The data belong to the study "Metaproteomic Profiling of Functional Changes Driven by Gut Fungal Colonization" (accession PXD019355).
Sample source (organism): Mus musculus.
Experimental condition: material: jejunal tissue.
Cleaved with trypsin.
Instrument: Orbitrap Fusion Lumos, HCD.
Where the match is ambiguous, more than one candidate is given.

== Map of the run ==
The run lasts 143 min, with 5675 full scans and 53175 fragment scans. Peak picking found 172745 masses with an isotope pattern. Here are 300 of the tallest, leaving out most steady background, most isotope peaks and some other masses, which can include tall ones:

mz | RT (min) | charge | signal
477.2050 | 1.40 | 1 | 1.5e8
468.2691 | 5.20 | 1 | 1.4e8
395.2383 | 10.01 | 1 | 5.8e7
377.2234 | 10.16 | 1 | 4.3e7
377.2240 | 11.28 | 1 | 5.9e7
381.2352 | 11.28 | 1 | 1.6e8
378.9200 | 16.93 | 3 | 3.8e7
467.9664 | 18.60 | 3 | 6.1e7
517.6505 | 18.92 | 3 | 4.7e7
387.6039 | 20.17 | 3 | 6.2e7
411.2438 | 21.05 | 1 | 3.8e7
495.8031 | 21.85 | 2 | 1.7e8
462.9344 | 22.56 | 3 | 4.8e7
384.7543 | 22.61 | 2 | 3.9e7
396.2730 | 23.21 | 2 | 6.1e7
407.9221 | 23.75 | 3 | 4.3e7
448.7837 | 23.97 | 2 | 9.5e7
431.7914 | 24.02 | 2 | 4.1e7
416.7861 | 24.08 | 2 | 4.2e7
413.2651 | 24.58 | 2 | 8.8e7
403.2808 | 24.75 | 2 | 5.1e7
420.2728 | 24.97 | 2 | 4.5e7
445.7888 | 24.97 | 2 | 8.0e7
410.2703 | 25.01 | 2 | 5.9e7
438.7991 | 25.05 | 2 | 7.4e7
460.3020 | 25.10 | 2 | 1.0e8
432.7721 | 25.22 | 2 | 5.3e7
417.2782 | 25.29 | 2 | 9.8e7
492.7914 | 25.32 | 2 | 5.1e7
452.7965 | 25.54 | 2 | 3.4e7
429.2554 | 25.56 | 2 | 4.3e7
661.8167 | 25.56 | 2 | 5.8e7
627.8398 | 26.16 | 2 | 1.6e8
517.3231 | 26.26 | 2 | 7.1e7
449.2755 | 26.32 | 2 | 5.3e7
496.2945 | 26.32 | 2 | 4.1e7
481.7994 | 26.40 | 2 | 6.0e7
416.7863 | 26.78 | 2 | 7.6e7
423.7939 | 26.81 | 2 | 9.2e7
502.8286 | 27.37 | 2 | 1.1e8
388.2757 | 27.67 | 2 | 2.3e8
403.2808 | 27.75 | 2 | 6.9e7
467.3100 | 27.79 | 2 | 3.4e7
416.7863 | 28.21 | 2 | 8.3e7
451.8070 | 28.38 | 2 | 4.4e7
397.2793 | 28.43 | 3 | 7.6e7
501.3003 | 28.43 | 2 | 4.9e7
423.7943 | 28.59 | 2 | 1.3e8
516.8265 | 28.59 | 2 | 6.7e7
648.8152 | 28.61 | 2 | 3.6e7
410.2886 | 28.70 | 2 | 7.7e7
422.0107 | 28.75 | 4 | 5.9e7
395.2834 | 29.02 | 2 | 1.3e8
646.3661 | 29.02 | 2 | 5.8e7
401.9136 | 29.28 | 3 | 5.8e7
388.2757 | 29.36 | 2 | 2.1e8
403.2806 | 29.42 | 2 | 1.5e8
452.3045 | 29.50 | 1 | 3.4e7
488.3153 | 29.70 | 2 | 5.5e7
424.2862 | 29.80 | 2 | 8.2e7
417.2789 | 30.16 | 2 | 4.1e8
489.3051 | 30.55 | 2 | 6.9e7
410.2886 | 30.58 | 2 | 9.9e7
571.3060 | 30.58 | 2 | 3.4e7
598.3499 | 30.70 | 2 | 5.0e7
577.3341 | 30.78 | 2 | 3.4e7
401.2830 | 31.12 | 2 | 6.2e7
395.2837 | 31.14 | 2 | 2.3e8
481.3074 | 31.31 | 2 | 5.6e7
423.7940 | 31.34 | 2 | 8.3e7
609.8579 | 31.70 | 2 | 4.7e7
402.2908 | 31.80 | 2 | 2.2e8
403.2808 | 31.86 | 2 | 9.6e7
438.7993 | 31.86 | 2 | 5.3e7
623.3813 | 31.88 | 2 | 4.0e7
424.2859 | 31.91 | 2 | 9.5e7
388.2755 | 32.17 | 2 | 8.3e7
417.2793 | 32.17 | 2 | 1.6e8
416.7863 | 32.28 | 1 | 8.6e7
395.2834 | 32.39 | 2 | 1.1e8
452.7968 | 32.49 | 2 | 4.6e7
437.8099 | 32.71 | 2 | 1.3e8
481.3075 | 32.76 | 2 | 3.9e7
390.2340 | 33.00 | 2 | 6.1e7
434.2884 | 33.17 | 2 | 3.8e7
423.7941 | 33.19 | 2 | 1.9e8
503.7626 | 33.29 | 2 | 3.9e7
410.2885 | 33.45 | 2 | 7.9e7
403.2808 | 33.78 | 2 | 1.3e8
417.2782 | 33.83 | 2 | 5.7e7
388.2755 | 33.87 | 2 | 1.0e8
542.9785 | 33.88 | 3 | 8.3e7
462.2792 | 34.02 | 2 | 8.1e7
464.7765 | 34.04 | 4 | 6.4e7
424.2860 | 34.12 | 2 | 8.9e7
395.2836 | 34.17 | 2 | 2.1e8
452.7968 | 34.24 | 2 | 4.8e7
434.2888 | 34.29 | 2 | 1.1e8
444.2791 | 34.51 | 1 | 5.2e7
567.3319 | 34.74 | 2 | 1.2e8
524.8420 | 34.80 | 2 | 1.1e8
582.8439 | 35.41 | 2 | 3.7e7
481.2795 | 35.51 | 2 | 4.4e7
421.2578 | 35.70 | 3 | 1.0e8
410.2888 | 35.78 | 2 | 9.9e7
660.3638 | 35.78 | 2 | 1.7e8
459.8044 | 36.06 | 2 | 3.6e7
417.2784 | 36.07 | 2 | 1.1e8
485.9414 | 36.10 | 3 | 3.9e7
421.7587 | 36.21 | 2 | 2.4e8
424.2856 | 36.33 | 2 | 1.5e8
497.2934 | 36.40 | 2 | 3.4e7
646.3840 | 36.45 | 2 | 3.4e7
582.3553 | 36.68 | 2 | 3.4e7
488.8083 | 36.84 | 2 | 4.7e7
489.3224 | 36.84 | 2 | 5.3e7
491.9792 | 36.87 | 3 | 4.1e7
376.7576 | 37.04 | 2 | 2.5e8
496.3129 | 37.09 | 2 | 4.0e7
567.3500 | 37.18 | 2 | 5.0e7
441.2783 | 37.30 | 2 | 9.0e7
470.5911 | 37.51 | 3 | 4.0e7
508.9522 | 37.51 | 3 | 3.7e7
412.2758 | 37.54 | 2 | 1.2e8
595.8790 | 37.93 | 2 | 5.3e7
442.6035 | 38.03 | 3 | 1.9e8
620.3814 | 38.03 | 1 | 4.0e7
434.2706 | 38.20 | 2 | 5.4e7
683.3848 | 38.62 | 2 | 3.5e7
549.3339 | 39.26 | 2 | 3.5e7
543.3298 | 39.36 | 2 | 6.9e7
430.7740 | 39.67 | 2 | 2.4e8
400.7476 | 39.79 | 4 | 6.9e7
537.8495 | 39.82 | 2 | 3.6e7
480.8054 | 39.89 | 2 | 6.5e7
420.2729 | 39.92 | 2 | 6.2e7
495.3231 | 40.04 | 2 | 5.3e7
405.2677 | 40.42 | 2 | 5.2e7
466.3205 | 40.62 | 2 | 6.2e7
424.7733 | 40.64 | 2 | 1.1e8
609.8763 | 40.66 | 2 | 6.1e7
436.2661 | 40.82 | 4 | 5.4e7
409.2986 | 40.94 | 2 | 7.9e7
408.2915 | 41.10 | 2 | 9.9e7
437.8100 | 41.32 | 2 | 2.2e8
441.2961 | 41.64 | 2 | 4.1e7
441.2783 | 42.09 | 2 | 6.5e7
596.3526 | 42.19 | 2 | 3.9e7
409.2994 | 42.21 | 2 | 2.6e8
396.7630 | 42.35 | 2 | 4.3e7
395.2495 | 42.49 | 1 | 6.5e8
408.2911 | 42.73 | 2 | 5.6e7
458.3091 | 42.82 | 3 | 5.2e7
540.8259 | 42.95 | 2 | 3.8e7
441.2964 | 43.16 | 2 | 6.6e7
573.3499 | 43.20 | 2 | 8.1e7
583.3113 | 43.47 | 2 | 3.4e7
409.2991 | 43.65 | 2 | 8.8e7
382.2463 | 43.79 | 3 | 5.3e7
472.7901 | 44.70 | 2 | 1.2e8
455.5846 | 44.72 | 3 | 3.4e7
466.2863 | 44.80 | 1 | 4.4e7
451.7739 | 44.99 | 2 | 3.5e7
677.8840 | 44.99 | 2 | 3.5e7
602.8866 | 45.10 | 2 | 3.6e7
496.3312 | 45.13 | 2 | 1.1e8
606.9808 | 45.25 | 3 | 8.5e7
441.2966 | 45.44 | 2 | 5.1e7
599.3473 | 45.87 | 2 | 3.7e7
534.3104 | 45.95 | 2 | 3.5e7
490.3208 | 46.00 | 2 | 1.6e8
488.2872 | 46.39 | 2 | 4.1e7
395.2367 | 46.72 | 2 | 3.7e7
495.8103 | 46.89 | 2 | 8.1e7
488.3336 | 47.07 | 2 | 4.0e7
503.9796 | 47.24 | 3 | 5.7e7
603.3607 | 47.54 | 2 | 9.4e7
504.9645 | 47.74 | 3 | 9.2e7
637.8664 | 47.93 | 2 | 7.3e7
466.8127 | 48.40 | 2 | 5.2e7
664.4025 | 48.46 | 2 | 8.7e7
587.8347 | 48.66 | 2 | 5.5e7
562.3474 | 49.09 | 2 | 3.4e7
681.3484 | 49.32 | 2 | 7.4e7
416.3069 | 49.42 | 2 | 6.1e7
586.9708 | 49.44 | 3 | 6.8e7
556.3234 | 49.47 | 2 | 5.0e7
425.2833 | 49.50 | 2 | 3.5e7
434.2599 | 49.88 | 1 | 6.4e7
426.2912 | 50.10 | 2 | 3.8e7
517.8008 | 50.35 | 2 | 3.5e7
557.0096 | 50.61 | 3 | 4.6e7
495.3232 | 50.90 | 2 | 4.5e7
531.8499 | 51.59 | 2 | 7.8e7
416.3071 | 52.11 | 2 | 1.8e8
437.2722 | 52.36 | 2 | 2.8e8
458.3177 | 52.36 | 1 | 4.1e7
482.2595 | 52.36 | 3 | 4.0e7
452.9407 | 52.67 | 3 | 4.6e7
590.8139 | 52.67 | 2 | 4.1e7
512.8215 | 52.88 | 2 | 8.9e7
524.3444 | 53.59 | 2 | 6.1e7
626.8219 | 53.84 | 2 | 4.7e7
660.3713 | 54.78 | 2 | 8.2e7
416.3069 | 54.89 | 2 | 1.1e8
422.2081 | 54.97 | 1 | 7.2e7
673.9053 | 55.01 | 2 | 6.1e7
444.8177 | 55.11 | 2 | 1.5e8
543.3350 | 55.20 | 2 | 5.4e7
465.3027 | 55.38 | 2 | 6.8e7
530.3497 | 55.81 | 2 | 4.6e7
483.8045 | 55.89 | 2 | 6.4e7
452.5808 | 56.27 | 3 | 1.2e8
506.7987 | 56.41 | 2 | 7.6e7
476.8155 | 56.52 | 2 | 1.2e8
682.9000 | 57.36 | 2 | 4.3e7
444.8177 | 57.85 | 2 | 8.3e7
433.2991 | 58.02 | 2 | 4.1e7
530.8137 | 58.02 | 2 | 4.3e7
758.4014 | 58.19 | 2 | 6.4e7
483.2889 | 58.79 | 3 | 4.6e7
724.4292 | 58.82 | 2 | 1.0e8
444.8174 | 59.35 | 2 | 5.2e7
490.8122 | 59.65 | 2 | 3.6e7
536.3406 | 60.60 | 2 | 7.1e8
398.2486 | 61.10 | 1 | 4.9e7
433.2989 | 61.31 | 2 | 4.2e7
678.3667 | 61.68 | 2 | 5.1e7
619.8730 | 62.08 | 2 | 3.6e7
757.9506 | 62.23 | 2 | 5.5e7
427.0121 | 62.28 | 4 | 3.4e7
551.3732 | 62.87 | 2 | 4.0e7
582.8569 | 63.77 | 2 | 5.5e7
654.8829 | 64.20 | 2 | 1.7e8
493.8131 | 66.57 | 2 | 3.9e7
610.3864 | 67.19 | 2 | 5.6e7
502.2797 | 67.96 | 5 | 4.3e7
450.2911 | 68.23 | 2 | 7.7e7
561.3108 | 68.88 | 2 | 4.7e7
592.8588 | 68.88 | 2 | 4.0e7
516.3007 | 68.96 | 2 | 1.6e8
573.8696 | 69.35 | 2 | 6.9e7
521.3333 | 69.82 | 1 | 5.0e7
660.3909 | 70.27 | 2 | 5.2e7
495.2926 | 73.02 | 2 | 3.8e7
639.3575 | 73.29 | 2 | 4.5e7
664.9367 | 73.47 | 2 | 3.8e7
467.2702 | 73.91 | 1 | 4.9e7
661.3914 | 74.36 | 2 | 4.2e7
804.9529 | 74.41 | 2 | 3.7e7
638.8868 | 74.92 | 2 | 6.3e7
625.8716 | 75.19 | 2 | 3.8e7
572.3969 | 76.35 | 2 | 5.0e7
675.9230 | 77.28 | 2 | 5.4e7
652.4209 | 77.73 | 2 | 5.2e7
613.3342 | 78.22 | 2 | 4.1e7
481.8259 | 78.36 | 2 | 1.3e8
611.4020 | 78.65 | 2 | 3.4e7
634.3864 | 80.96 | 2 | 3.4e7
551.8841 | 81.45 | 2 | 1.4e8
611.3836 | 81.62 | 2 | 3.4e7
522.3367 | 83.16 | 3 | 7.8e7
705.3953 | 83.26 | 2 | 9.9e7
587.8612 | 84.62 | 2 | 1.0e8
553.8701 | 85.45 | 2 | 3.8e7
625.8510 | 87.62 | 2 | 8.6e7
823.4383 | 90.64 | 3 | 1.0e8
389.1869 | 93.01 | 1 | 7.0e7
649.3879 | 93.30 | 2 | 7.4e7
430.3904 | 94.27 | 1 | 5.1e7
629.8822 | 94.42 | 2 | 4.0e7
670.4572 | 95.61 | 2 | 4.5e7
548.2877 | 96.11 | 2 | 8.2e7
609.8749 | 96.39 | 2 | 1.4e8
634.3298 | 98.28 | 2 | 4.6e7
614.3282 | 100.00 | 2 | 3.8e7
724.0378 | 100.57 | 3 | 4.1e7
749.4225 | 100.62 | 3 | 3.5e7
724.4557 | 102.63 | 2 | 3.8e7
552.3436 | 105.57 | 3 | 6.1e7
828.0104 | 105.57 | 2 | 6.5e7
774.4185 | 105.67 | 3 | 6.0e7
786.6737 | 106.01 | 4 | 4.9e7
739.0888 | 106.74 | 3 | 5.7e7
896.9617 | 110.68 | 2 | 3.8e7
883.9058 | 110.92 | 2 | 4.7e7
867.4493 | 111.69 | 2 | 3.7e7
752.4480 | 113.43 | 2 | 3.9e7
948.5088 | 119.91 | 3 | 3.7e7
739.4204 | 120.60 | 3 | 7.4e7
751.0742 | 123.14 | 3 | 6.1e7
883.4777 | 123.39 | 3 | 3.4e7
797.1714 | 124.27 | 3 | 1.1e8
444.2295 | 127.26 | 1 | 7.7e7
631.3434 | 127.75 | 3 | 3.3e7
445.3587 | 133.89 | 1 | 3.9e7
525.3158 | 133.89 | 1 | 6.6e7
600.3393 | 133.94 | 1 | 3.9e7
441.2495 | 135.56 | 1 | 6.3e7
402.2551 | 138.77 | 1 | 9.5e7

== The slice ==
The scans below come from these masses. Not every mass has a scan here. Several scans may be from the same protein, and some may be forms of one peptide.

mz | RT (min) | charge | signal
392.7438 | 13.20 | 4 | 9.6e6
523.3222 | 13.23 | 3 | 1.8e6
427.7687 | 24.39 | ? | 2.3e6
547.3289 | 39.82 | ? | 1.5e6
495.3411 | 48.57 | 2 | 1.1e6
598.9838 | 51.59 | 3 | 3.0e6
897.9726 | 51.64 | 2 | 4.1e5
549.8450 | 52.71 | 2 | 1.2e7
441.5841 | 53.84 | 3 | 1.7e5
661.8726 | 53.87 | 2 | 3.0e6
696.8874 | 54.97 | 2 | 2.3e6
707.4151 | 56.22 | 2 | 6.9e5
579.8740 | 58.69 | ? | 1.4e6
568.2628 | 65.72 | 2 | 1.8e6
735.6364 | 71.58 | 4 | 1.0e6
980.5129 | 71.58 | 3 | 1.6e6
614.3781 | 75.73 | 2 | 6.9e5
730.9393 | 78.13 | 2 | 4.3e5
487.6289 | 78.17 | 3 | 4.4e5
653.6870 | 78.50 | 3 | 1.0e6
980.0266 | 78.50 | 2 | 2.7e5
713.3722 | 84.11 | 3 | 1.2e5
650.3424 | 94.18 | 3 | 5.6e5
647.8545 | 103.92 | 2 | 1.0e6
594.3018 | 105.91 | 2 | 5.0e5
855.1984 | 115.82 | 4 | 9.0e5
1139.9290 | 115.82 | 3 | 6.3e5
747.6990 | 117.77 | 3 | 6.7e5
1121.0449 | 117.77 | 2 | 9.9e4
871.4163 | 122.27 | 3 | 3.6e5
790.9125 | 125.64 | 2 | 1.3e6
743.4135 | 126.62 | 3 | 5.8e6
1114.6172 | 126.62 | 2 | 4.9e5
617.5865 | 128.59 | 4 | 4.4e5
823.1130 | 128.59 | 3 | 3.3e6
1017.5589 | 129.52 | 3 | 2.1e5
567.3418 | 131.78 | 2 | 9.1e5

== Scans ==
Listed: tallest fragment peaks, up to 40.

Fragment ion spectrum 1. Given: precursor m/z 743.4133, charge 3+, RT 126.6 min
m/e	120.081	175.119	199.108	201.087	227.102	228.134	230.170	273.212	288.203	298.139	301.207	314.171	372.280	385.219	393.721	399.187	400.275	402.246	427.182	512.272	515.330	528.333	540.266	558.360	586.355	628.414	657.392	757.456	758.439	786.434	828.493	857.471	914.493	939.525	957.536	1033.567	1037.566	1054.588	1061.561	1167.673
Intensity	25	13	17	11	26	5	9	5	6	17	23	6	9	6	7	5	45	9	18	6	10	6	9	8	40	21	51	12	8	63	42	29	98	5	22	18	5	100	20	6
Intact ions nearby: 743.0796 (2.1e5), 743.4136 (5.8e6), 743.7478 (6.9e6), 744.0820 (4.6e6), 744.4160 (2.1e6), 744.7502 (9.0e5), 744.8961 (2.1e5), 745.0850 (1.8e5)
Assignment: (tmt)-AVWAEAGFLPEAELLNLR
ID confidence: 99%
Other contenders: none
Source protein: Transketolase (Tkt, P40142)
What each peak is:
  120.08 Imm-F
  175.12 y1
  199.11 PE-28 internal
  201.09 AE internal
  227.10 PE internal
  228.13 LN internal
  230.17 whole tag
  273.21 a1
  288.20 y2
  298.14 PEA internal
  301.21 b1
  314.17 AEL internal
  372.28 a2
  385.22 y3-17
  400.28 b2
  402.25 y3
  427.18 PEAE internal
  515.33 y4
  540.27 PEAEL internal
  558.36 a3
  586.36 b3
  628.41 y5
  657.39 b4
  757.46 y6
  758.44 a5
  786.43 b5
  828.49 y7
  857.47 b6
  914.49 b7
  939.53 y8-18
  957.54 y8
  1033.57 a8
  1037.57 y9-17
  1054.59 y9
  1061.56 b8
  1167.67 y10

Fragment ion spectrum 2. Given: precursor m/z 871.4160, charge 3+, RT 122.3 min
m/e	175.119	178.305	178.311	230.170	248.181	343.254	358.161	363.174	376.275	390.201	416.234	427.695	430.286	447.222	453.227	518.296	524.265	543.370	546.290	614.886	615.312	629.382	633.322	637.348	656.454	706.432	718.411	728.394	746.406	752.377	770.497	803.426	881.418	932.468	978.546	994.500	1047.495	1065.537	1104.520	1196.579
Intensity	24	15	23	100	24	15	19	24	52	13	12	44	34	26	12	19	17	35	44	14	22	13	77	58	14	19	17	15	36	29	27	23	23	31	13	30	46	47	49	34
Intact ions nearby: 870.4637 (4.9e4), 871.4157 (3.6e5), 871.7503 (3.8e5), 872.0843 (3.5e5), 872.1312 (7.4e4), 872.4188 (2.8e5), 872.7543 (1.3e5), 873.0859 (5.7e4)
Assignment: (tmt)-C(cam)GVSIGEDGPSQMALEDLAMFR
ID confidence: 99%
Other contenders: none
Source protein: Transketolase (Tkt, P40142)
What each peak is:
  175.12 y1
  230.17 whole tag
  358.16 LED internal
  390.20 b1
  447.22 b2
  453.23 y3
  518.30 a3
  524.27 y4
  546.29 b3
  615.31 b4-18
  633.32 b4
  637.35 y5
  718.41 a5
  728.39 b5-18
  746.41 b5
  752.38 y6
  803.43 b6
  881.42 y7
  932.47 b7
  994.50 y8
  1047.50 b8
  1065.54 y9
  1104.52 b9
  1196.58 y10

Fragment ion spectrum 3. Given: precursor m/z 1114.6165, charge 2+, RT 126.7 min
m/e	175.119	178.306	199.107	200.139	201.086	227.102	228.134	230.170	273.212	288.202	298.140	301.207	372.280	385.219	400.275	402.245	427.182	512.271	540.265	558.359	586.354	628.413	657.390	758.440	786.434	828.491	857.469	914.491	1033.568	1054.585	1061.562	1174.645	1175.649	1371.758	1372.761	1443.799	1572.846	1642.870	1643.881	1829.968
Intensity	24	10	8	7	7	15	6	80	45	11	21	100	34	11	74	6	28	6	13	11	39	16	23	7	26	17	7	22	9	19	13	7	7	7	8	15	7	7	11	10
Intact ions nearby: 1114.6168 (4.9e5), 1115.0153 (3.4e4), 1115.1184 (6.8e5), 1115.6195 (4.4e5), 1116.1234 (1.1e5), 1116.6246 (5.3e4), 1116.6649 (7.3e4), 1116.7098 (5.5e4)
The same neutral mass as scan 1, at another charge and at about the same time. Recurring here: that scan's b7, b8, y1, y2, y3, y5, y7 and y9.
Assignment: (tmt)-AVWAEAGFLPEAELLNLR
ID confidence: 99%
Other contenders: none
Source protein: Transketolase (Tkt, P40142)
What each peak is:
  175.12 y1
  199.11 PE-28 internal
  200.14 LN-28 internal
  201.09 AE internal
  227.10 PE internal
  228.13 LN internal
  230.17 whole tag
  273.21 a1
  288.20 y2
  298.14 PEA internal
  301.21 b1
  372.28 a2
  385.22 y3-17
  400.28 b2
  402.25 y3
  427.18 PEAE internal
  540.27 PEAEL internal
  558.36 a3
  586.35 b3
  628.41 y5
  657.39 b4
  758.44 a5
  786.43 b5
  828.49 y7
  857.47 b6
  914.49 b7
  1033.57 a8
  1054.59 y9
  1061.56 b8
  1174.65 b9
  1175.65 b9 iso1
  1371.76 y12
  1372.76 y12 iso1
  1642.87 y15
  1643.88 y15 iso1

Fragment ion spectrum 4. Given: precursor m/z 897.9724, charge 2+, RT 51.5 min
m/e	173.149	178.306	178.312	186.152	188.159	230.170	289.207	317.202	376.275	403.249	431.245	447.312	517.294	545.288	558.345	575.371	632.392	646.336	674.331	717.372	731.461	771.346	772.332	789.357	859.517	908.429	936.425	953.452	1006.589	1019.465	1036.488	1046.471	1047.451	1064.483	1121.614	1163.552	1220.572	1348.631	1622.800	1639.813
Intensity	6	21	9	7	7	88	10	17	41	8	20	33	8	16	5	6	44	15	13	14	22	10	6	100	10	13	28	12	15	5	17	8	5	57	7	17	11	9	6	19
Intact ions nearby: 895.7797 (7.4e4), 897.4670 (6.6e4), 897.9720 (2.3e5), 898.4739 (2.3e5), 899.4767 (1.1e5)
Assignment: (tmt)-SNNEDFQVGQAK(tmt)
ID confidence: 99%
Other contenders: none
Source protein: Transketolase (Tkt, P40142)
What each peak is:
  230.17 whole tag
  289.21 a1
  317.20 b1
  376.28 y1
  403.25 a2
  431.25 b2
  447.31 y2
  517.29 a3
  545.29 b3
  558.35 y3-17
  575.37 y3
  632.39 y4
  646.34 a4
  674.33 b4
  731.46 y5
  771.35 b5-18
  772.33 b5-17
  789.36 b5
  859.52 y6
  908.43 a6
  936.43 b6
  1006.59 y7
  1036.49 a7
  1046.47 b7-18
  1047.45 b7-17
  1064.48 b7
  1121.61 y8
  1163.55 b8
  1220.57 b9
  1348.63 b10

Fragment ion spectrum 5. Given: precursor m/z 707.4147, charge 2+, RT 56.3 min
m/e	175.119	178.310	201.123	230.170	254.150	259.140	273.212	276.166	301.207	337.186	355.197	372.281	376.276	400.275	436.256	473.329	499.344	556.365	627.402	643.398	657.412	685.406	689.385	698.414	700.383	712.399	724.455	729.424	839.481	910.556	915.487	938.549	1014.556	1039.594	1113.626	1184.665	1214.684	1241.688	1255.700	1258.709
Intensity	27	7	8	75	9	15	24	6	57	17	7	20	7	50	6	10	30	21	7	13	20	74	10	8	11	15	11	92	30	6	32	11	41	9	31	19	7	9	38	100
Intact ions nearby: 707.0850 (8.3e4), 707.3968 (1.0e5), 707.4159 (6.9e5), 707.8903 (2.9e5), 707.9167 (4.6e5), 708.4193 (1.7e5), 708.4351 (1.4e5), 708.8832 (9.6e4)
Assignment: (tmt)-AVVGEPGVTVTR
ID confidence: 99%
Other contenders: none
Source protein: Transketolase (Tkt, P40142)
What each peak is:
  175.12 y1
  201.12 VT internal
  230.17 whole tag
  254.15 PGV internal
  259.14 y2-17
  273.21 a1
  276.17 y2
  301.21 b1
  355.20 PGVT internal
  372.28 a2
  400.28 b2
  499.34 b3
  556.37 b4
  657.41 a5
  685.41 b5
  698.41 prec-18^2
  712.40 y7-17
  729.42 y7
  839.48 b7
  910.56 a8
  915.49 y9
  938.55 b8
  1014.56 y10
  1039.59 b9
  1113.63 y11

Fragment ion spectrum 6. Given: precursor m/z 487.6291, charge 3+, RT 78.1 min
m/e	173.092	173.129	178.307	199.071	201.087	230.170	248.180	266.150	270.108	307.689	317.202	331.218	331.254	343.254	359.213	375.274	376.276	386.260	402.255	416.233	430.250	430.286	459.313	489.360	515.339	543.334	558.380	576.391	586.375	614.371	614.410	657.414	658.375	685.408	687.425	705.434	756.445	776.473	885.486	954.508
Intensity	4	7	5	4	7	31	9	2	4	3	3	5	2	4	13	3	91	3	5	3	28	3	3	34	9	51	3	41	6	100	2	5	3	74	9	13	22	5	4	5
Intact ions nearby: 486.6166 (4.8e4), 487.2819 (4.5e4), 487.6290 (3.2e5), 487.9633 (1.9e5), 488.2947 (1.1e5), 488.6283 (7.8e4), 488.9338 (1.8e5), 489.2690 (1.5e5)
Assignment: (tmt)-EALAAAESLK(tmt)
ID confidence: 99%
Other contenders: none
Source protein: Transketolase (Tkt, P40142)
What each peak is:
  173.09 AE-28 internal
  201.09 AE internal
  230.17 whole tag
  331.22 a1
  359.21 b1
  376.28 y1
  402.26 a2
  430.25 b2
  489.36 y2
  515.34 a3
  543.33 b3
  558.38 y3-18
  576.39 y3
  586.38 a4
  614.37 b4
  657.41 a5
  685.41 b5
  687.43 y4-18
  705.43 y4
  756.45 b6
  776.47 y5
  885.49 b7
  954.51 b8-18

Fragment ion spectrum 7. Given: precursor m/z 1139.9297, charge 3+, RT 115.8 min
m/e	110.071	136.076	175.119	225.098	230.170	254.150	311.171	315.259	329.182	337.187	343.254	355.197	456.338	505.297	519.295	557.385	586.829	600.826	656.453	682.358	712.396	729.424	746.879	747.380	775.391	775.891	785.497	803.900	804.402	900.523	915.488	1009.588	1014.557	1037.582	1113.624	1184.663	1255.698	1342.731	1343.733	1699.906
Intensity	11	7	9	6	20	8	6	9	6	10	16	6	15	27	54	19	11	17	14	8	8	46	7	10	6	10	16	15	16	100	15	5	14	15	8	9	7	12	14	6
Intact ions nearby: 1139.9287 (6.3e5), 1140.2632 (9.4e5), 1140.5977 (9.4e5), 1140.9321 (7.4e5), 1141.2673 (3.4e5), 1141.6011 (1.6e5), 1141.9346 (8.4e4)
Compared with scan 5, this peptide measures about 2003.95 Da heavier. Recurring here: that scan's y1, y7, y9, y10 and y11.
Assignment: (tmt)-ILTVEDHYYEGGIGEAVSAAVVGEPGVTVTR
ID confidence: 99%
Other contenders: none
Source protein: Transketolase (Tkt, P40142)
What each peak is:
  110.07 Imm-H
  136.08 Imm-Y
  175.12 y1
  230.17 whole tag
  254.15 PGV internal
  315.26 a1
  329.18 AVSA internal
  343.25 b1
  355.20 PGVT internal
  456.34 b2
  519.30 b7^2
  557.39 b3
  600.83 b8^2
  656.45 b4
  682.36 b9^2
  712.40 y7-17
  729.42 y7
  746.88 b10^2
  747.38 b10^2 iso1
  775.39 b11^2
  775.89 b11^2 iso1
  785.50 b5
  803.90 b12^2
  804.40 b12^2 iso1
  900.52 b6
  915.49 y9
  1009.59 a7
  1014.56 y10
  1037.58 b7
  1113.62 y11
  1184.66 y12
  1255.70 y13
  1342.73 y14
  1343.73 y14 iso1

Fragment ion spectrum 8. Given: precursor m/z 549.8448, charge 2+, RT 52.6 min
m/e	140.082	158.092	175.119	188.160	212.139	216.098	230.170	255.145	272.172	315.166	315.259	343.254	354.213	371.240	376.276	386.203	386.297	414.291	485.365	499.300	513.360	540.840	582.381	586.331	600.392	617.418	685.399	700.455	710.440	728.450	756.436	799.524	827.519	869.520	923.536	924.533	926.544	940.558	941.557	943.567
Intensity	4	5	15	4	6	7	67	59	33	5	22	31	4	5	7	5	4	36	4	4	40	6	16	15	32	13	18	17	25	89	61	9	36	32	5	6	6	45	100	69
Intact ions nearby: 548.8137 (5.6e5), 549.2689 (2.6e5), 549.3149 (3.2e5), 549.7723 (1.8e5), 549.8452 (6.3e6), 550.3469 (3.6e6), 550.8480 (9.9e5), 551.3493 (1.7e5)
Assignment: (tmt)-LAVSQVPR
ID confidence: 99%
Other contenders: none
Source protein: Transketolase (Tkt, P40142)
What each peak is:
  158.09 y1-17
  175.12 y1
  216.10 SQ internal
  230.17 whole tag
  255.15 y2-17
  272.17 y2
  315.17 VSQ internal
  315.26 a1
  343.25 b1
  354.21 y3-17
  371.24 y3
  386.20 AVSQ internal
  386.30 a2
  414.29 b2
  485.37 a3
  499.30 y4
  513.36 b3
  540.84 prec-18^2
  582.38 b4-18
  586.33 y5
  600.39 b4
  685.40 y6
  700.46 a5
  710.44 b5-18
  728.45 b5
  756.44 y7
  799.52 a6
  827.52 b6

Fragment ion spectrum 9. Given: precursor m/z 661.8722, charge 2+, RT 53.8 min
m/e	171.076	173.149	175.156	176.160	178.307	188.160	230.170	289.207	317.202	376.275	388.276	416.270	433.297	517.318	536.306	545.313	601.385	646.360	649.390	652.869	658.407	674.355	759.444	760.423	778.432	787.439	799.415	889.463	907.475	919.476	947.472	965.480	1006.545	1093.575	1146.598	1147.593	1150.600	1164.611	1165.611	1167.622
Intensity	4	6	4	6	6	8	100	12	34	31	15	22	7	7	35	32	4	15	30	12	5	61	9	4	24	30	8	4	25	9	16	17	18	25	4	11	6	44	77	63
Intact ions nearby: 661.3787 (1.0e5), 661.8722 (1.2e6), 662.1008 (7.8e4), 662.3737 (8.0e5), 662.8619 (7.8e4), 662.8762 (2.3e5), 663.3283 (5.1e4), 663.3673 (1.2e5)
Assignment: (tmt)-SVEELC(cam)K(tmt)
ID confidence: 99%
Other contenders: none
Source protein: Transketolase (Tkt, P40142)
What each peak is:
  230.17 whole tag
  289.21 a1
  317.20 b1
  376.28 y1
  388.28 a2
  416.27 b2
  517.32 a3
  536.31 y2
  545.31 b3
  646.36 a4
  649.39 y3
  652.87 prec-18^2
  674.36 b4
  759.44 a5
  760.42 y4-18
  778.43 y4
  787.44 b5
  889.46 y5-18
  907.48 y5
  919.48 a6
  947.47 b6
  1006.55 y6

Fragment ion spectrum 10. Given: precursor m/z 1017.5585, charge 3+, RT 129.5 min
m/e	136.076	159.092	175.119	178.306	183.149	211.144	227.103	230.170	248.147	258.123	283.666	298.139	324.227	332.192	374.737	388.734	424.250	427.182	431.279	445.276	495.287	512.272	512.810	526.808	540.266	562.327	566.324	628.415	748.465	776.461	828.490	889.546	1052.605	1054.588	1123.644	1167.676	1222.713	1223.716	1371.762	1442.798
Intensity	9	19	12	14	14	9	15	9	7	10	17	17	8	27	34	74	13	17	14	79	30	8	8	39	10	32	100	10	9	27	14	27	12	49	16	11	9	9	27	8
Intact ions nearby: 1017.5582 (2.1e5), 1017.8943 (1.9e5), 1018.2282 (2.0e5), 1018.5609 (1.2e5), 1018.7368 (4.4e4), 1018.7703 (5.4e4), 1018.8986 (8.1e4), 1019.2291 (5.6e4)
Against scan 3, this peptide measures about 822.44 Da heavier. Recurring here: scan 3's y1, y5, y7, y9 and y12. Shifted by that mass: that scan's b1 to 1123.64 (b9 here), b2 to 1222.71 (b10 here).
Assignment: (tmt)-GHAAPILYAVWAEAGFLPEAELLNLR
ID confidence: 99%
Other contenders: none
Source protein: Transketolase (Tkt, P40142)
What each peak is:
  136.08 Imm-Y
  159.09 Imm-W
  175.12 y1
  183.15 PI-28 internal
  211.14 PI internal
  227.10 PE internal
  230.17 whole tag
  248.15 b3^2
  258.12 WA internal
  283.67 b4^2
  298.14 PEA internal
  324.23 PIL internal
  332.19 b5^2
  388.73 b6^2
  424.25 b2
  427.18 PEAE internal
  445.28 b7^2
  495.29 b3
  526.81 b8^2
  540.27 PEAEL internal
  562.33 b9^2
  566.32 b4
  628.42 y5
  748.47 a6
  776.46 b6
  828.49 y7
  889.55 b7
  1052.61 b8
  1054.59 y9
  1123.64 b9
  1167.68 y10
  1222.71 b10
  1223.72 b10 iso1
  1371.76 y12
  1442.80 y13

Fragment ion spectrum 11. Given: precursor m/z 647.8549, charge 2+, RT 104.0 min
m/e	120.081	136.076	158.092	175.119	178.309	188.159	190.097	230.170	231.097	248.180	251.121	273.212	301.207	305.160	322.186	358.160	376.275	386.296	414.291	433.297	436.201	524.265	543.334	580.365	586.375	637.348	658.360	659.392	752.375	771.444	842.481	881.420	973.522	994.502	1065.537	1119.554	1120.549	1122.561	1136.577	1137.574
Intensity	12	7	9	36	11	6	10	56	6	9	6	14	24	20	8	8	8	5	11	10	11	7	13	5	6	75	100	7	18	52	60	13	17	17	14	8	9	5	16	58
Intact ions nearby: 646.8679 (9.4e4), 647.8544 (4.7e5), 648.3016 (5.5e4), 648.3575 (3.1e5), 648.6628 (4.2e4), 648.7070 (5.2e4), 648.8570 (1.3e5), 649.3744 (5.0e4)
Against scan 2, this peptide measures about 1317.53 Da lighter. Recurring here: that scan's y1, y4, y5, y6, y7 and y8.
Assignment: (tmt)-ALEDLAMFR
ID confidence: 99%
Other contenders: none
Source protein: Transketolase (Tkt, P40142) (or a close relative)
What each peak is:
  120.08 Imm-F
  158.09 y1-17
  175.12 y1
  230.17 whole tag
  273.21 a1
  301.21 b1
  305.16 y2-17
  322.19 y2
  358.16 LED internal
  386.30 a2
  414.29 b2
  436.20 y3-17
  524.27 y4
  543.33 b3
  637.35 y5
  658.36 b4
  752.38 y6
  771.44 b5
  842.48 b6
  881.42 y7
  973.52 b7
  994.50 y8

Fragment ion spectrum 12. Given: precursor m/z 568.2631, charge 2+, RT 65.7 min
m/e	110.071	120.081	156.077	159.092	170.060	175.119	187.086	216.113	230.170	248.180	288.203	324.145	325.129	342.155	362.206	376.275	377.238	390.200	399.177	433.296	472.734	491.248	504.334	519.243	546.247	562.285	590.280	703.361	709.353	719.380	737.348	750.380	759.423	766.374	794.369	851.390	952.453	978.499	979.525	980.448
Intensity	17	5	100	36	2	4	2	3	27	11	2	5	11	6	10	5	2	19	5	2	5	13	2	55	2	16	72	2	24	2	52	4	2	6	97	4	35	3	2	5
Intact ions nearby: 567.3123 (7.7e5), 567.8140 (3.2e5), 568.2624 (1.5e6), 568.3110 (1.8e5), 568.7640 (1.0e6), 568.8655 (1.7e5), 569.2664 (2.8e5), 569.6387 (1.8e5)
Assignment: (tmt)-C(cam)EAFGWH
ID confidence: 99%
Other contenders: none
Source protein: Transketolase (Tkt, P40142)
What each peak is:
  110.07 Imm-H
  120.08 Imm-F
  156.08 y1
  159.09 Imm-W
  230.17 whole tag
  324.15 y2-18
  342.16 y2
  362.21 a1
  390.20 b1
  399.18 y3
  491.25 a2
  519.24 b2
  546.25 y4
  562.29 a3
  590.28 b3
  709.35 a4
  737.35 b4
  766.37 a5
  794.37 b5
  952.45 a6
  980.45 b6

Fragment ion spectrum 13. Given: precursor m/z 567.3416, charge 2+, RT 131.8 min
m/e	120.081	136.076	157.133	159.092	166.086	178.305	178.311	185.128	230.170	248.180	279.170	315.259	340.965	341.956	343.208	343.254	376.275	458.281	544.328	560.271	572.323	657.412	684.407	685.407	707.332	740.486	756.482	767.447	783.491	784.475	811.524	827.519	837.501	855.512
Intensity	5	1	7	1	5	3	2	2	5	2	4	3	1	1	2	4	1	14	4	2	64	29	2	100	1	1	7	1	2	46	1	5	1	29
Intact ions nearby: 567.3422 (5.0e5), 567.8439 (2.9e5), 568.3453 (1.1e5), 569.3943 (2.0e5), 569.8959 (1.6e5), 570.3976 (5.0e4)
Assignment: (tmt)-LDNLVAIF
ID confidence: 99%
Other contenders: none
Source protein: Transketolase (Tkt, P40142) (or a close relative)
What each peak is:
  120.08 Imm-F
  157.13 AI-28 internal
  166.09 y1
  185.13 AI internal
  230.17 whole tag
  279.17 y2
  315.26 a1
  343.25 b1
  458.28 b2
  544.33 a3
  572.32 b3
  657.41 a4
  685.41 b4
  756.48 a5
  767.45 b5-17
  784.48 b5
  827.52 a6
  837.50 b6-18
  855.51 b6

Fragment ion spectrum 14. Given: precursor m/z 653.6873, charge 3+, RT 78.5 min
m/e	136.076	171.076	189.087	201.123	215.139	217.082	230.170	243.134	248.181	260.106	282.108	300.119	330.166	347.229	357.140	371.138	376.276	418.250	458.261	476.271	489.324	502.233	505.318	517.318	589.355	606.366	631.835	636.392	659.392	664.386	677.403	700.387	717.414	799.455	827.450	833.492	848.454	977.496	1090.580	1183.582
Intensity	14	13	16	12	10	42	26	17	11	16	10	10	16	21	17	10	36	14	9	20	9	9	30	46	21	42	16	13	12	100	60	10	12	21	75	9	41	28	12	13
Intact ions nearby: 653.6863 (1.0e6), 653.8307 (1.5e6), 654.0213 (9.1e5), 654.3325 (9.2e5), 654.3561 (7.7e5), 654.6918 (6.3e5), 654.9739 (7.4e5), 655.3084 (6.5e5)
Assignment: (tmt)-STVFYPSDGVATEK(tmt)
ID confidence: 99%
Other contenders: none
Source protein: Transketolase (Tkt, P40142)
What each peak is:
  136.08 Imm-Y
  201.12 TV internal
  230.17 whole tag
  282.11 PSD-18 internal
  300.12 PSD internal
  357.14 PSDG internal
  376.28 y1
  418.25 b2
  489.32 a3
  505.32 y2
  517.32 b3
  606.37 y3
  636.39 a4
  659.39 y4-18
  664.39 b4
  677.40 y4
  799.46 a5
  827.45 b5
  833.49 y6
  1183.58 b9

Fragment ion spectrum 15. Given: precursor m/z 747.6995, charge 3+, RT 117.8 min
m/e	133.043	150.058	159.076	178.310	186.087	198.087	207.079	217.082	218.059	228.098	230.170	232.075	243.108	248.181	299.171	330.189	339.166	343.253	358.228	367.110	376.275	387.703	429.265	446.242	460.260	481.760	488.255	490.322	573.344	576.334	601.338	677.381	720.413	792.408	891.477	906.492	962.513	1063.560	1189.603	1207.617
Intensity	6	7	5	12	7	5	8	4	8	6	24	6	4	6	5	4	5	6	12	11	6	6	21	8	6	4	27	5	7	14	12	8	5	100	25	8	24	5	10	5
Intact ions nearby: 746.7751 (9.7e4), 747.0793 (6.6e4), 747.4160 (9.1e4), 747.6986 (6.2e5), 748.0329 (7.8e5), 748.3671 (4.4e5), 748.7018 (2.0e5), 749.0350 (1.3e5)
Assignment: (tmt)-QAFTDVATGSLGQGLGAAC(cam)GM
ID confidence: 99%
Other contenders: none
Source protein: Transketolase (Tkt, P40142)
What each peak is:
  133.04 Imm-C(cam)
  150.06 y1
  159.08 TG internal
  186.09 GQ internal
  207.08 y2
  217.08 TD internal
  218.06 C(cam)G internal
  230.17 whole tag
  232.08 AC(cam) internal
  243.11 GQG internal
  299.17 LGQ internal
  358.23 b1
  367.11 y3
  429.27 b2
  576.33 b3
  677.38 b4
  792.41 b5
  891.48 b6
  962.51 b7
  1063.56 b8
  1189.60 b10-18
  1207.62 b10

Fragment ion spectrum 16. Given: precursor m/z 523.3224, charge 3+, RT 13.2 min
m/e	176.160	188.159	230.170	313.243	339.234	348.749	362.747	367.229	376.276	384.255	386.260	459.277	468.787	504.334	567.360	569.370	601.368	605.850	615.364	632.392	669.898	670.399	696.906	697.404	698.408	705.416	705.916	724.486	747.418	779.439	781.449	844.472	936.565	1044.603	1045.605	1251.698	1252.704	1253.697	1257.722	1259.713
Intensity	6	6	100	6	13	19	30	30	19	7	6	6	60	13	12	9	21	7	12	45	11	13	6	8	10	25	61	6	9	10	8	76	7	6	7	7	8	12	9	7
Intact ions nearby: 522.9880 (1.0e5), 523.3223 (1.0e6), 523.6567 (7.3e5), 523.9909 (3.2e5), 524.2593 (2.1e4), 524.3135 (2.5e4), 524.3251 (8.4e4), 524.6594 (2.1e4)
Assignment: (tmt)-HK(tmt)PDQQK(tmt)
ID confidence: 99%
Other contenders: none
Source protein: Transketolase (Tkt, P40142)
What each peak is:
  230.17 whole tag
  339.23 a1
  362.75 b2^2
  367.23 b1
  376.28 y1
  468.79 b4^2
  504.33 y2
  601.37 y6^2
  615.36 y3-17
  632.39 y3
  724.49 b2
  747.42 y4
  844.47 y5
  936.57 b4

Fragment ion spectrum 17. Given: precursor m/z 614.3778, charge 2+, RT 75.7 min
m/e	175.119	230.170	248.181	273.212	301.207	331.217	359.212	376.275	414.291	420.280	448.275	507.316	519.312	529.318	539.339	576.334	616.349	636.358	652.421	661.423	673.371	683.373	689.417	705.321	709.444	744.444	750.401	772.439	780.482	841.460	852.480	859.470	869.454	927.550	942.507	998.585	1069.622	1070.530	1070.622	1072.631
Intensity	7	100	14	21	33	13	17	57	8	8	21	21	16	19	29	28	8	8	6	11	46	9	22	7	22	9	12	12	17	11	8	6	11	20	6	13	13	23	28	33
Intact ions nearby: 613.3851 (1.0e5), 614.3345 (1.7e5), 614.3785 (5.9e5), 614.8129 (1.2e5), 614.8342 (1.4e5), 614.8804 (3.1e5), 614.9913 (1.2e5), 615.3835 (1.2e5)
Assignment: (tmt)-AFAGIYK(tmt)
ID confidence: 99%
Other contenders: none
Source protein: Transketolase (Tkt, P40142)
What each peak is:
  230.17 whole tag
  273.21 a1
  301.21 b1
  376.28 y1
  420.28 a2
  448.28 b2
  519.31 b3
  539.34 y2
  576.33 b4
  652.42 y3
  661.42 a5
  689.42 b5
  709.44 y4
  780.48 y5
  852.48 b6
  927.55 y6

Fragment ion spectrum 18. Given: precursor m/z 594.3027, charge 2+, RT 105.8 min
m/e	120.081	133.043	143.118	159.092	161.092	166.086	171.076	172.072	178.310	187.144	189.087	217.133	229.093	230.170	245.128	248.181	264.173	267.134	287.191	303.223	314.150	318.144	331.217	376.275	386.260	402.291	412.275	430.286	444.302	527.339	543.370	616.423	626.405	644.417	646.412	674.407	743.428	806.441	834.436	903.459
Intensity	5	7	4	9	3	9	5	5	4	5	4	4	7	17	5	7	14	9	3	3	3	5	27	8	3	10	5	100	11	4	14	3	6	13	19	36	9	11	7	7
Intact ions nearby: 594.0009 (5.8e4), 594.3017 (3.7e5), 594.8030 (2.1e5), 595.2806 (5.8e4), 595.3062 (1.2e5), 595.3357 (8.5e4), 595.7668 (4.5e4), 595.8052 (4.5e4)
Assignment: (tmt)-TVPFC(cam)STF
ID confidence: 99%
Other contenders: none
Source protein: Transketolase (Tkt, P40142)
What each peak is:
  120.08 Imm-F
  133.04 Imm-C(cam)
  161.09 ST-28 internal
  166.09 y1
  171.08 ST-18 internal
  189.09 ST internal
  217.13 PF-28 internal
  230.17 whole tag
  245.13 PF internal
  267.13 y2
  303.22 a1
  331.22 b1
  402.29 a2
  412.28 b2-18
  430.29 b2
  527.34 b3
  646.41 a4
  674.41 b4
  806.44 a5
  834.44 b5
  903.46 b6-18

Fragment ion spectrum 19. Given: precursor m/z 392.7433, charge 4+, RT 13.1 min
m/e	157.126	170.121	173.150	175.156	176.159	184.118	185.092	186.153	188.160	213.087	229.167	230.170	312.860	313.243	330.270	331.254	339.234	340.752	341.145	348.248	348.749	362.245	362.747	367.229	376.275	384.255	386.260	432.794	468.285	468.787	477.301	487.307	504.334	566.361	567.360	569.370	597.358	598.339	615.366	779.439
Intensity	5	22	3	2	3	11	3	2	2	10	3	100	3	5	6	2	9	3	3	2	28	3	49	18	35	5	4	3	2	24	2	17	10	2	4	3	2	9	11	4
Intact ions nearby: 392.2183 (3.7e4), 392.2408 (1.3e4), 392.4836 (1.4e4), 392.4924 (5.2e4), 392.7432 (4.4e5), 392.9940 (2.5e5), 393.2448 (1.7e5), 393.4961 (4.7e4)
The same neutral mass as scan 16, in a different charge state and at about the same time. Shared peaks include that scan's b1, b2^2, b4^2, y1 and y2.
Assignment: (tmt)-HK(tmt)PDQQK(tmt)
ID confidence: 99%
Other contenders: none
Source protein: Transketolase (Tkt, P40142)
What each peak is:
  184.12 b1^2
  185.09 PD-28 internal
  213.09 PD internal
  230.17 whole tag
  312.86 b4^3
  339.23 a1
  341.15 PDQ internal
  362.75 b2^2
  367.23 b1
  376.28 y1
  468.79 b4^2
  487.31 y2-17
  504.33 y2
  615.37 y3-17

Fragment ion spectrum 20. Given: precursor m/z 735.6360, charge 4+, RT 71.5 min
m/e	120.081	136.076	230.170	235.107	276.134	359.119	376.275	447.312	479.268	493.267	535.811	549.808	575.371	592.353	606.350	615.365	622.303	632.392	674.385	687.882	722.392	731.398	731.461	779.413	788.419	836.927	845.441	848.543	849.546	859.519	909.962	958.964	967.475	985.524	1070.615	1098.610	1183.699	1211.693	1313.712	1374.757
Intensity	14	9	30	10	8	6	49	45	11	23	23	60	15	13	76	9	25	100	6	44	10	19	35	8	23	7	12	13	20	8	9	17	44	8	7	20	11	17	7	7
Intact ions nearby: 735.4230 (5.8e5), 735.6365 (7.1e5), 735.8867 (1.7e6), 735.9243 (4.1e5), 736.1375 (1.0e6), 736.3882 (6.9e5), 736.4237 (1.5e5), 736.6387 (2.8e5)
Compared with scan 4, the neutral mass is about 1144.58 Da heavier. Shared peaks include that scan's y1, y2, y3, y4, y5 and y6.
Assignment: (tmt)-TSRPENAIIYSNNEDFQVGQAK(tmt)
ID confidence: 99%
Other contenders: none
Source protein: Transketolase (Tkt, P40142)
What each peak is:
  120.08 Imm-F
  136.08 Imm-Y
  230.17 whole tag
  276.13 FQ internal
  359.12 NED internal
  376.28 y1
  447.31 y2
  493.27 b7^2
  549.81 b8^2
  575.37 y3
  606.35 b9^2
  615.37 y4-17
  632.39 y4
  687.88 b10^2
  722.39 b11-18^2
  731.40 b11^2
  731.46 y5
  779.41 b12-18^2
  788.42 b12^2
  836.93 b13-17^2
  845.44 b13^2
  859.52 y6
  909.96 b14^2
  958.96 b15-17^2
  967.48 b15^2
  985.52 b7
  1070.62 a8
  1098.61 b8
  1183.70 a9
  1211.69 b9
  1374.76 b10

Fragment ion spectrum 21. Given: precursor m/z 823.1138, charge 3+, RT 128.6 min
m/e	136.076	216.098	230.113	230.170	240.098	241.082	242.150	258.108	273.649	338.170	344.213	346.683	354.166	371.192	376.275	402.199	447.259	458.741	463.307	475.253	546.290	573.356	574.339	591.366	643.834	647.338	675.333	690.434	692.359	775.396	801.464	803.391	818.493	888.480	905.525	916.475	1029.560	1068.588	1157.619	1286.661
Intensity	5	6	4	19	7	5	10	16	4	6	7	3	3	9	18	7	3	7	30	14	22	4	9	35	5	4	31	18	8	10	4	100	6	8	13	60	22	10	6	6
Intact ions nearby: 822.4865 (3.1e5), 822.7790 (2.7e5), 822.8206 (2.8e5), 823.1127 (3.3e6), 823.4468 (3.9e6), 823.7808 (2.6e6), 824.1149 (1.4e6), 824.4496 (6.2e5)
Assignment: (tmt)-NMAEQIIQEIYSQVQSK(tmt)
ID confidence: 99%
Other contenders: none
Source protein: Transketolase (Tkt, P40142)
What each peak is:
  136.08 Imm-Y
  216.10 SQ internal
  230.11 EQ-28 internal
  230.17 whole tag
  240.10 EQ-18 internal
  242.15 QI internal
  258.11 EQ internal
  344.21 b1
  371.19 EQI internal
  376.28 y1
  447.26 a2
  463.31 y2
  475.25 b2
  546.29 b3
  573.36 y3-18
  574.34 y3-17
  591.37 y3
  647.34 a4
  675.33 b4
  690.43 y4
  775.40 a5
  801.46 y5-17
  803.39 b5
  818.49 y5
  888.48 a6
  905.53 y6
  916.48 b6
  1029.56 b7
  1068.59 y7
  1157.62 b8
  1286.66 b9

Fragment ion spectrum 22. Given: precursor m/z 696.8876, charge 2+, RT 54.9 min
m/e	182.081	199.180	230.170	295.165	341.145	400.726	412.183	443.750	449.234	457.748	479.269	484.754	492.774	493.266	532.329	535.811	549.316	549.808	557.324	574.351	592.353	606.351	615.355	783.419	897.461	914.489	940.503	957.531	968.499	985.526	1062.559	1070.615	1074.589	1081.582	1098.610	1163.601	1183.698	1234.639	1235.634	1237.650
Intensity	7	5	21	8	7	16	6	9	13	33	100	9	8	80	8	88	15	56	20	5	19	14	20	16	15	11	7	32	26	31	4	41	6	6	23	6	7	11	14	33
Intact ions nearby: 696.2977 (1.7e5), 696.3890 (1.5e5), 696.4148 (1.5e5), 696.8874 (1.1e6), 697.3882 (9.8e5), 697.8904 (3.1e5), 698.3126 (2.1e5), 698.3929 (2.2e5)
Against scan 20, the neutral mass is about 1546.75 Da lighter. Shared peaks include that scan's b7, b7^2, b8, b8^2 and b9^2.
Assignment: (tmt)-TSRPENAIIY
ID confidence: 99%
Other contenders: none
Source protein: Transketolase (Tkt, P40142)
What each peak is:
  182.08 y1
  230.17 whole tag
  295.17 y2
  341.15 PEN internal
  400.73 b5^2
  412.18 PENA internal
  449.23 b6-17^2
  457.75 b6^2
  484.75 b7-17^2
  493.27 b7^2
  549.81 b8^2
  557.32 b3-17
  574.35 b3
  606.35 b9^2
  783.42 b5-17
  897.46 b6-17
  914.49 b6
  957.53 a7
  968.50 b7-17
  985.53 b7
  1062.56 y9
  1070.62 a8
  1081.58 b8-17
  1098.61 b8

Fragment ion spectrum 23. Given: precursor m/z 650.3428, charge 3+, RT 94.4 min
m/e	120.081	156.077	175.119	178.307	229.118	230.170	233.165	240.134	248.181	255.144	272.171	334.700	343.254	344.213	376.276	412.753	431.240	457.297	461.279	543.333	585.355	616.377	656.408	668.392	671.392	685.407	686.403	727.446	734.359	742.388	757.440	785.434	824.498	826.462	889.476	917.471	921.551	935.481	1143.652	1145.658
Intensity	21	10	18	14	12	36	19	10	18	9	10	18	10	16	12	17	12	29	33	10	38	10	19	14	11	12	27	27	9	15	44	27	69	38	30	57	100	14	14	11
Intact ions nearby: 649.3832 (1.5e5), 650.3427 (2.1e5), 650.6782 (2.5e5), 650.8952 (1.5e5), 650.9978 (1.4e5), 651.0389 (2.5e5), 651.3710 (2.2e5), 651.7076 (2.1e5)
Assignment: (tmt)-IAEQNMVSIAVGC(cam)ATR
ID confidence: 80%
Other contenders: none
Source protein: Transketolase (Tkt, P40142), if the peptide is right
What each peak is:
  175.12 y1
  230.17 whole tag
  343.25 b1
  543.33 b3
  671.39 b4
  734.36 y7
  757.44 a5
  785.43 b5

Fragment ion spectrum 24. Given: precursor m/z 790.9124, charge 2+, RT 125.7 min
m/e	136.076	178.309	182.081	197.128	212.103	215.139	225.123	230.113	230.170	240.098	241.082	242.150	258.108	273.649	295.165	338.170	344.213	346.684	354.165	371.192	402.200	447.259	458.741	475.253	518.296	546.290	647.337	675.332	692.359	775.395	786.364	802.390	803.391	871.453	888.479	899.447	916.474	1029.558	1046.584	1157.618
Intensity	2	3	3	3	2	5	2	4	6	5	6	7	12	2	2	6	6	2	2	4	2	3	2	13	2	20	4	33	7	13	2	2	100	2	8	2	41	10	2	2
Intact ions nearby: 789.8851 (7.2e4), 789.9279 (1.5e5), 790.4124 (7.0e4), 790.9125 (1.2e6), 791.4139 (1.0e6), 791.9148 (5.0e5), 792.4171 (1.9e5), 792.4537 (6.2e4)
Compared with scan 21, the neutral mass is about 886.51 Da lighter. The peaks in common include that scan's b1, b2, b3, b4, b5, b6, b7 and b8. Moved by the same mass: scan 21's y7 to 182.08 (y1 here).
Assignment: (tmt)-NMAEQIIQEIY
ID confidence: 99%
Other contenders: none
Source protein: Transketolase (Tkt, P40142)
What each peak is:
  136.08 Imm-Y
  182.08 y1
  230.11 EQ-28 internal
  230.17 whole tag
  240.10 EQ-18 internal
  242.15 QI internal
  258.11 EQ internal
  295.17 y2
  344.21 b1
  371.19 EQI internal
  447.26 a2
  475.25 b2
  518.30 a3
  546.29 b3
  647.34 y5-18
  675.33 b4
  775.40 a5
  786.36 b5-17
  803.39 b5
  888.48 y7-18
  899.45 b6-17
  916.47 b6
  1029.56 b7
  1157.62 b8

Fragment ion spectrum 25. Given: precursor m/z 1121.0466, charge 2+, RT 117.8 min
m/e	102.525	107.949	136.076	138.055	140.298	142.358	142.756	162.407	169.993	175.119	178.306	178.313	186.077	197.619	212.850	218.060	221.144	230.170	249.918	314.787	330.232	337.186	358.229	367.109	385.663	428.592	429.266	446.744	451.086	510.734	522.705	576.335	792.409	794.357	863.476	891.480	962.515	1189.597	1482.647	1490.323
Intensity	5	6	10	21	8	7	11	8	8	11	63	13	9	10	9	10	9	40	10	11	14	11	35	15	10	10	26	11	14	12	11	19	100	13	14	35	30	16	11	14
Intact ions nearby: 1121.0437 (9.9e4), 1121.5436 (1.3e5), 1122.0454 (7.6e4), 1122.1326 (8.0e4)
Same neutral mass as scan 15, at another charge and at about the same time. Shared peaks include scan 15's b1, b2, b3, b5, b6, b7 and y3.
Assignment: (tmt)-QAFTDVATGSLGQGLGAAC(cam)GM
ID confidence: 90%
Other contenders: none
Source protein: Transketolase (Tkt, P40142)
What each peak is:
  218.06 C(cam)G internal
  230.17 whole tag
  330.23 a1
  358.23 b1
  367.11 y3
  429.27 b2
  576.34 b3
  792.41 b5
  891.48 b6
  962.52 b7
  1189.60 b10-18

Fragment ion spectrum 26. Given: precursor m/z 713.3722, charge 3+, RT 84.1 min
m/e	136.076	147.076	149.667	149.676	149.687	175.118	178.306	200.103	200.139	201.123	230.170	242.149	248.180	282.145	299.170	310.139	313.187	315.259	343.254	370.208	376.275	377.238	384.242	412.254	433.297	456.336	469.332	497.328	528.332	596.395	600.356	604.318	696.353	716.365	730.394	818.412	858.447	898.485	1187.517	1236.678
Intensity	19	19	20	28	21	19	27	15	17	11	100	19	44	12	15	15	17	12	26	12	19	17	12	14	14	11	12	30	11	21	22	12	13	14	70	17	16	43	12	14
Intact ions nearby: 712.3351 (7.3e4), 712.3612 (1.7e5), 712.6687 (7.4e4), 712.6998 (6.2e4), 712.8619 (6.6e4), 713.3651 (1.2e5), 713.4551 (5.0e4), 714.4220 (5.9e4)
Assignment: (tmt)-LGQSDPAPLQHQVDIYQ
ID confidence: 99%
Other contenders: none
Source protein: Transketolase (Tkt, P40142)
What each peak is:
  136.08 Imm-Y
  147.08 y1
  230.17 whole tag
  310.14 y2
  315.26 a1
  343.25 b1
  528.33 b3
  604.32 PLQHQ internal
  696.35 y12-17^2
  730.39 b5
  858.45 b14^2
  898.49 b7
  1236.68 b10

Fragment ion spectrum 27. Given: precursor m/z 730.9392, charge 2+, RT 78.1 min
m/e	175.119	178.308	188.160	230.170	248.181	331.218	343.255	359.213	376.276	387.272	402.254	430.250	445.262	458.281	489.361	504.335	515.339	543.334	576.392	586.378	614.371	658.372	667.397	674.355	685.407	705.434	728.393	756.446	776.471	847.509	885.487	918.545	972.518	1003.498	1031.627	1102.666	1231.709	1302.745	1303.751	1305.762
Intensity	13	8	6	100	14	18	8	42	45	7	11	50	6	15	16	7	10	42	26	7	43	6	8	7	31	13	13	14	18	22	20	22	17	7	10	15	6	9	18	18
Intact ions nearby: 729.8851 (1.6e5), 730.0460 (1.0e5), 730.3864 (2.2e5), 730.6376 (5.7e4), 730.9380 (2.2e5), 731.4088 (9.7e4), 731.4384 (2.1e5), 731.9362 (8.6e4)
Same neutral mass as scan 6, at another charge and at about the same time. Shared peaks include scan 6's b5, b6, b7, y1, y2, y3, y4 and y5.
Assignment: (tmt)-EALAAAESLK(tmt)
ID confidence: 99%
Other contenders: none
Source protein: Transketolase (Tkt, P40142)
What each peak is:
  230.17 whole tag
  331.22 a1
  359.21 b1
  376.28 y1
  402.25 a2
  430.25 b2
  489.36 y2
  515.34 a3
  543.33 b3
  576.39 y3
  586.38 a4
  614.37 b4
  667.40 b5-18
  685.41 b5
  705.43 y4
  756.45 b6
  776.47 y5
  847.51 y6
  885.49 b7
  918.55 y7
  972.52 b8
  1031.63 y8
  1102.67 y9

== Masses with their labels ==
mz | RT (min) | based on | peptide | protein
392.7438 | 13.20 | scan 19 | (tmt)-HK(tmt)PDQQK(tmt) | Tkt
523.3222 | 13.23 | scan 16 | (tmt)-HK(tmt)PDQQK(tmt) | Tkt
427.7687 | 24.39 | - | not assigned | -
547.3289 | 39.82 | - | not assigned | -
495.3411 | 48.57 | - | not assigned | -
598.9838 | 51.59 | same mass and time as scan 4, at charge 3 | (tmt)-SNNEDFQVGQAK(tmt) | Tkt
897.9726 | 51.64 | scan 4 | (tmt)-SNNEDFQVGQAK(tmt) | Tkt
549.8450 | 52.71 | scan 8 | (tmt)-LAVSQVPR | Tkt
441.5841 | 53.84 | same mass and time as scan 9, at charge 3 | (tmt)-SVEELC(cam)K(tmt) | Tkt
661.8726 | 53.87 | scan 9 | (tmt)-SVEELC(cam)K(tmt) | Tkt
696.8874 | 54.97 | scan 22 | (tmt)-TSRPENAIIY | Tkt
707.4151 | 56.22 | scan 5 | (tmt)-AVVGEPGVTVTR | Tkt
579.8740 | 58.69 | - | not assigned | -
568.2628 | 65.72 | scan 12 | (tmt)-C(cam)EAFGWH | Tkt
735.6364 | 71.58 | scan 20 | (tmt)-TSRPENAIIYSNNEDFQVGQAK(tmt) | Tkt
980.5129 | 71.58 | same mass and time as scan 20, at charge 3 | (tmt)-TSRPENAIIYSNNEDFQVGQAK(tmt) | Tkt
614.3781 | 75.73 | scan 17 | (tmt)-AFAGIYK(tmt) | Tkt
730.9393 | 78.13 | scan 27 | (tmt)-EALAAAESLK(tmt) | Tkt
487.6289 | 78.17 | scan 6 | (tmt)-EALAAAESLK(tmt) | Tkt
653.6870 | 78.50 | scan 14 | (tmt)-STVFYPSDGVATEK(tmt) | Tkt
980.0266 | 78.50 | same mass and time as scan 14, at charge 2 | (tmt)-STVFYPSDGVATEK(tmt) | Tkt
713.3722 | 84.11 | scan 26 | (tmt)-LGQSDPAPLQHQVDIYQ | Tkt
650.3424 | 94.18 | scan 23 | (tmt)-IAEQNMVSIAVGC(cam)ATR (uncertain) | Tkt, if the peptide is right
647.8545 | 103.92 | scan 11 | (tmt)-ALEDLAMFR | Tkt (or a close relative)
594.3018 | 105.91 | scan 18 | (tmt)-TVPFC(cam)STF | Tkt
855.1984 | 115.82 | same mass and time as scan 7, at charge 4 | (tmt)-ILTVEDHYYEGGIGEAVSAAVVGEPGVTVTR | Tkt
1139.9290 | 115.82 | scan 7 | (tmt)-ILTVEDHYYEGGIGEAVSAAVVGEPGVTVTR | Tkt
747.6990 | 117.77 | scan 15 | (tmt)-QAFTDVATGSLGQGLGAAC(cam)GM | Tkt
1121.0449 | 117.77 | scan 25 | (tmt)-QAFTDVATGSLGQGLGAAC(cam)GM | Tkt
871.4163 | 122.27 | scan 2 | (tmt)-C(cam)GVSIGEDGPSQMALEDLAMFR | Tkt
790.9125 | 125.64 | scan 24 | (tmt)-NMAEQIIQEIY | Tkt
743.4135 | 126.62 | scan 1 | (tmt)-AVWAEAGFLPEAELLNLR | Tkt
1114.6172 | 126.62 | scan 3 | (tmt)-AVWAEAGFLPEAELLNLR | Tkt
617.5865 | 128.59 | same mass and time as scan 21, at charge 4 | (tmt)-NMAEQIIQEIYSQVQSK(tmt) | Tkt
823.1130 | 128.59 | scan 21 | (tmt)-NMAEQIIQEIYSQVQSK(tmt) | Tkt
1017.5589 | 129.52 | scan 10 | (tmt)-GHAAPILYAVWAEAGFLPEAELLNLR | Tkt
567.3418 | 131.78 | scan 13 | (tmt)-LDNLVAIF | Tkt (or a close relative)

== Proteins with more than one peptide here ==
- Scans 1, 2, 3, 4, 5, 6, 7, 8, 9, 10, 11, 12, 13, 14, 15, 16, 17, 18, 19, 20, 21, 22, 24, 25, 26 and 27: 22 peptides of Transketolase (Tkt, P40142). These scans cover residues 5-11, 76-101, 115-135, 168-182, 187-203, 206-212, 220-226, 265-281, 382-389, 417-438, 443-456, 472-493, 514-523 and 556-594 of its 623 residues. 2 of the peptides could also come from a close relative. Scan 23 may belong here too.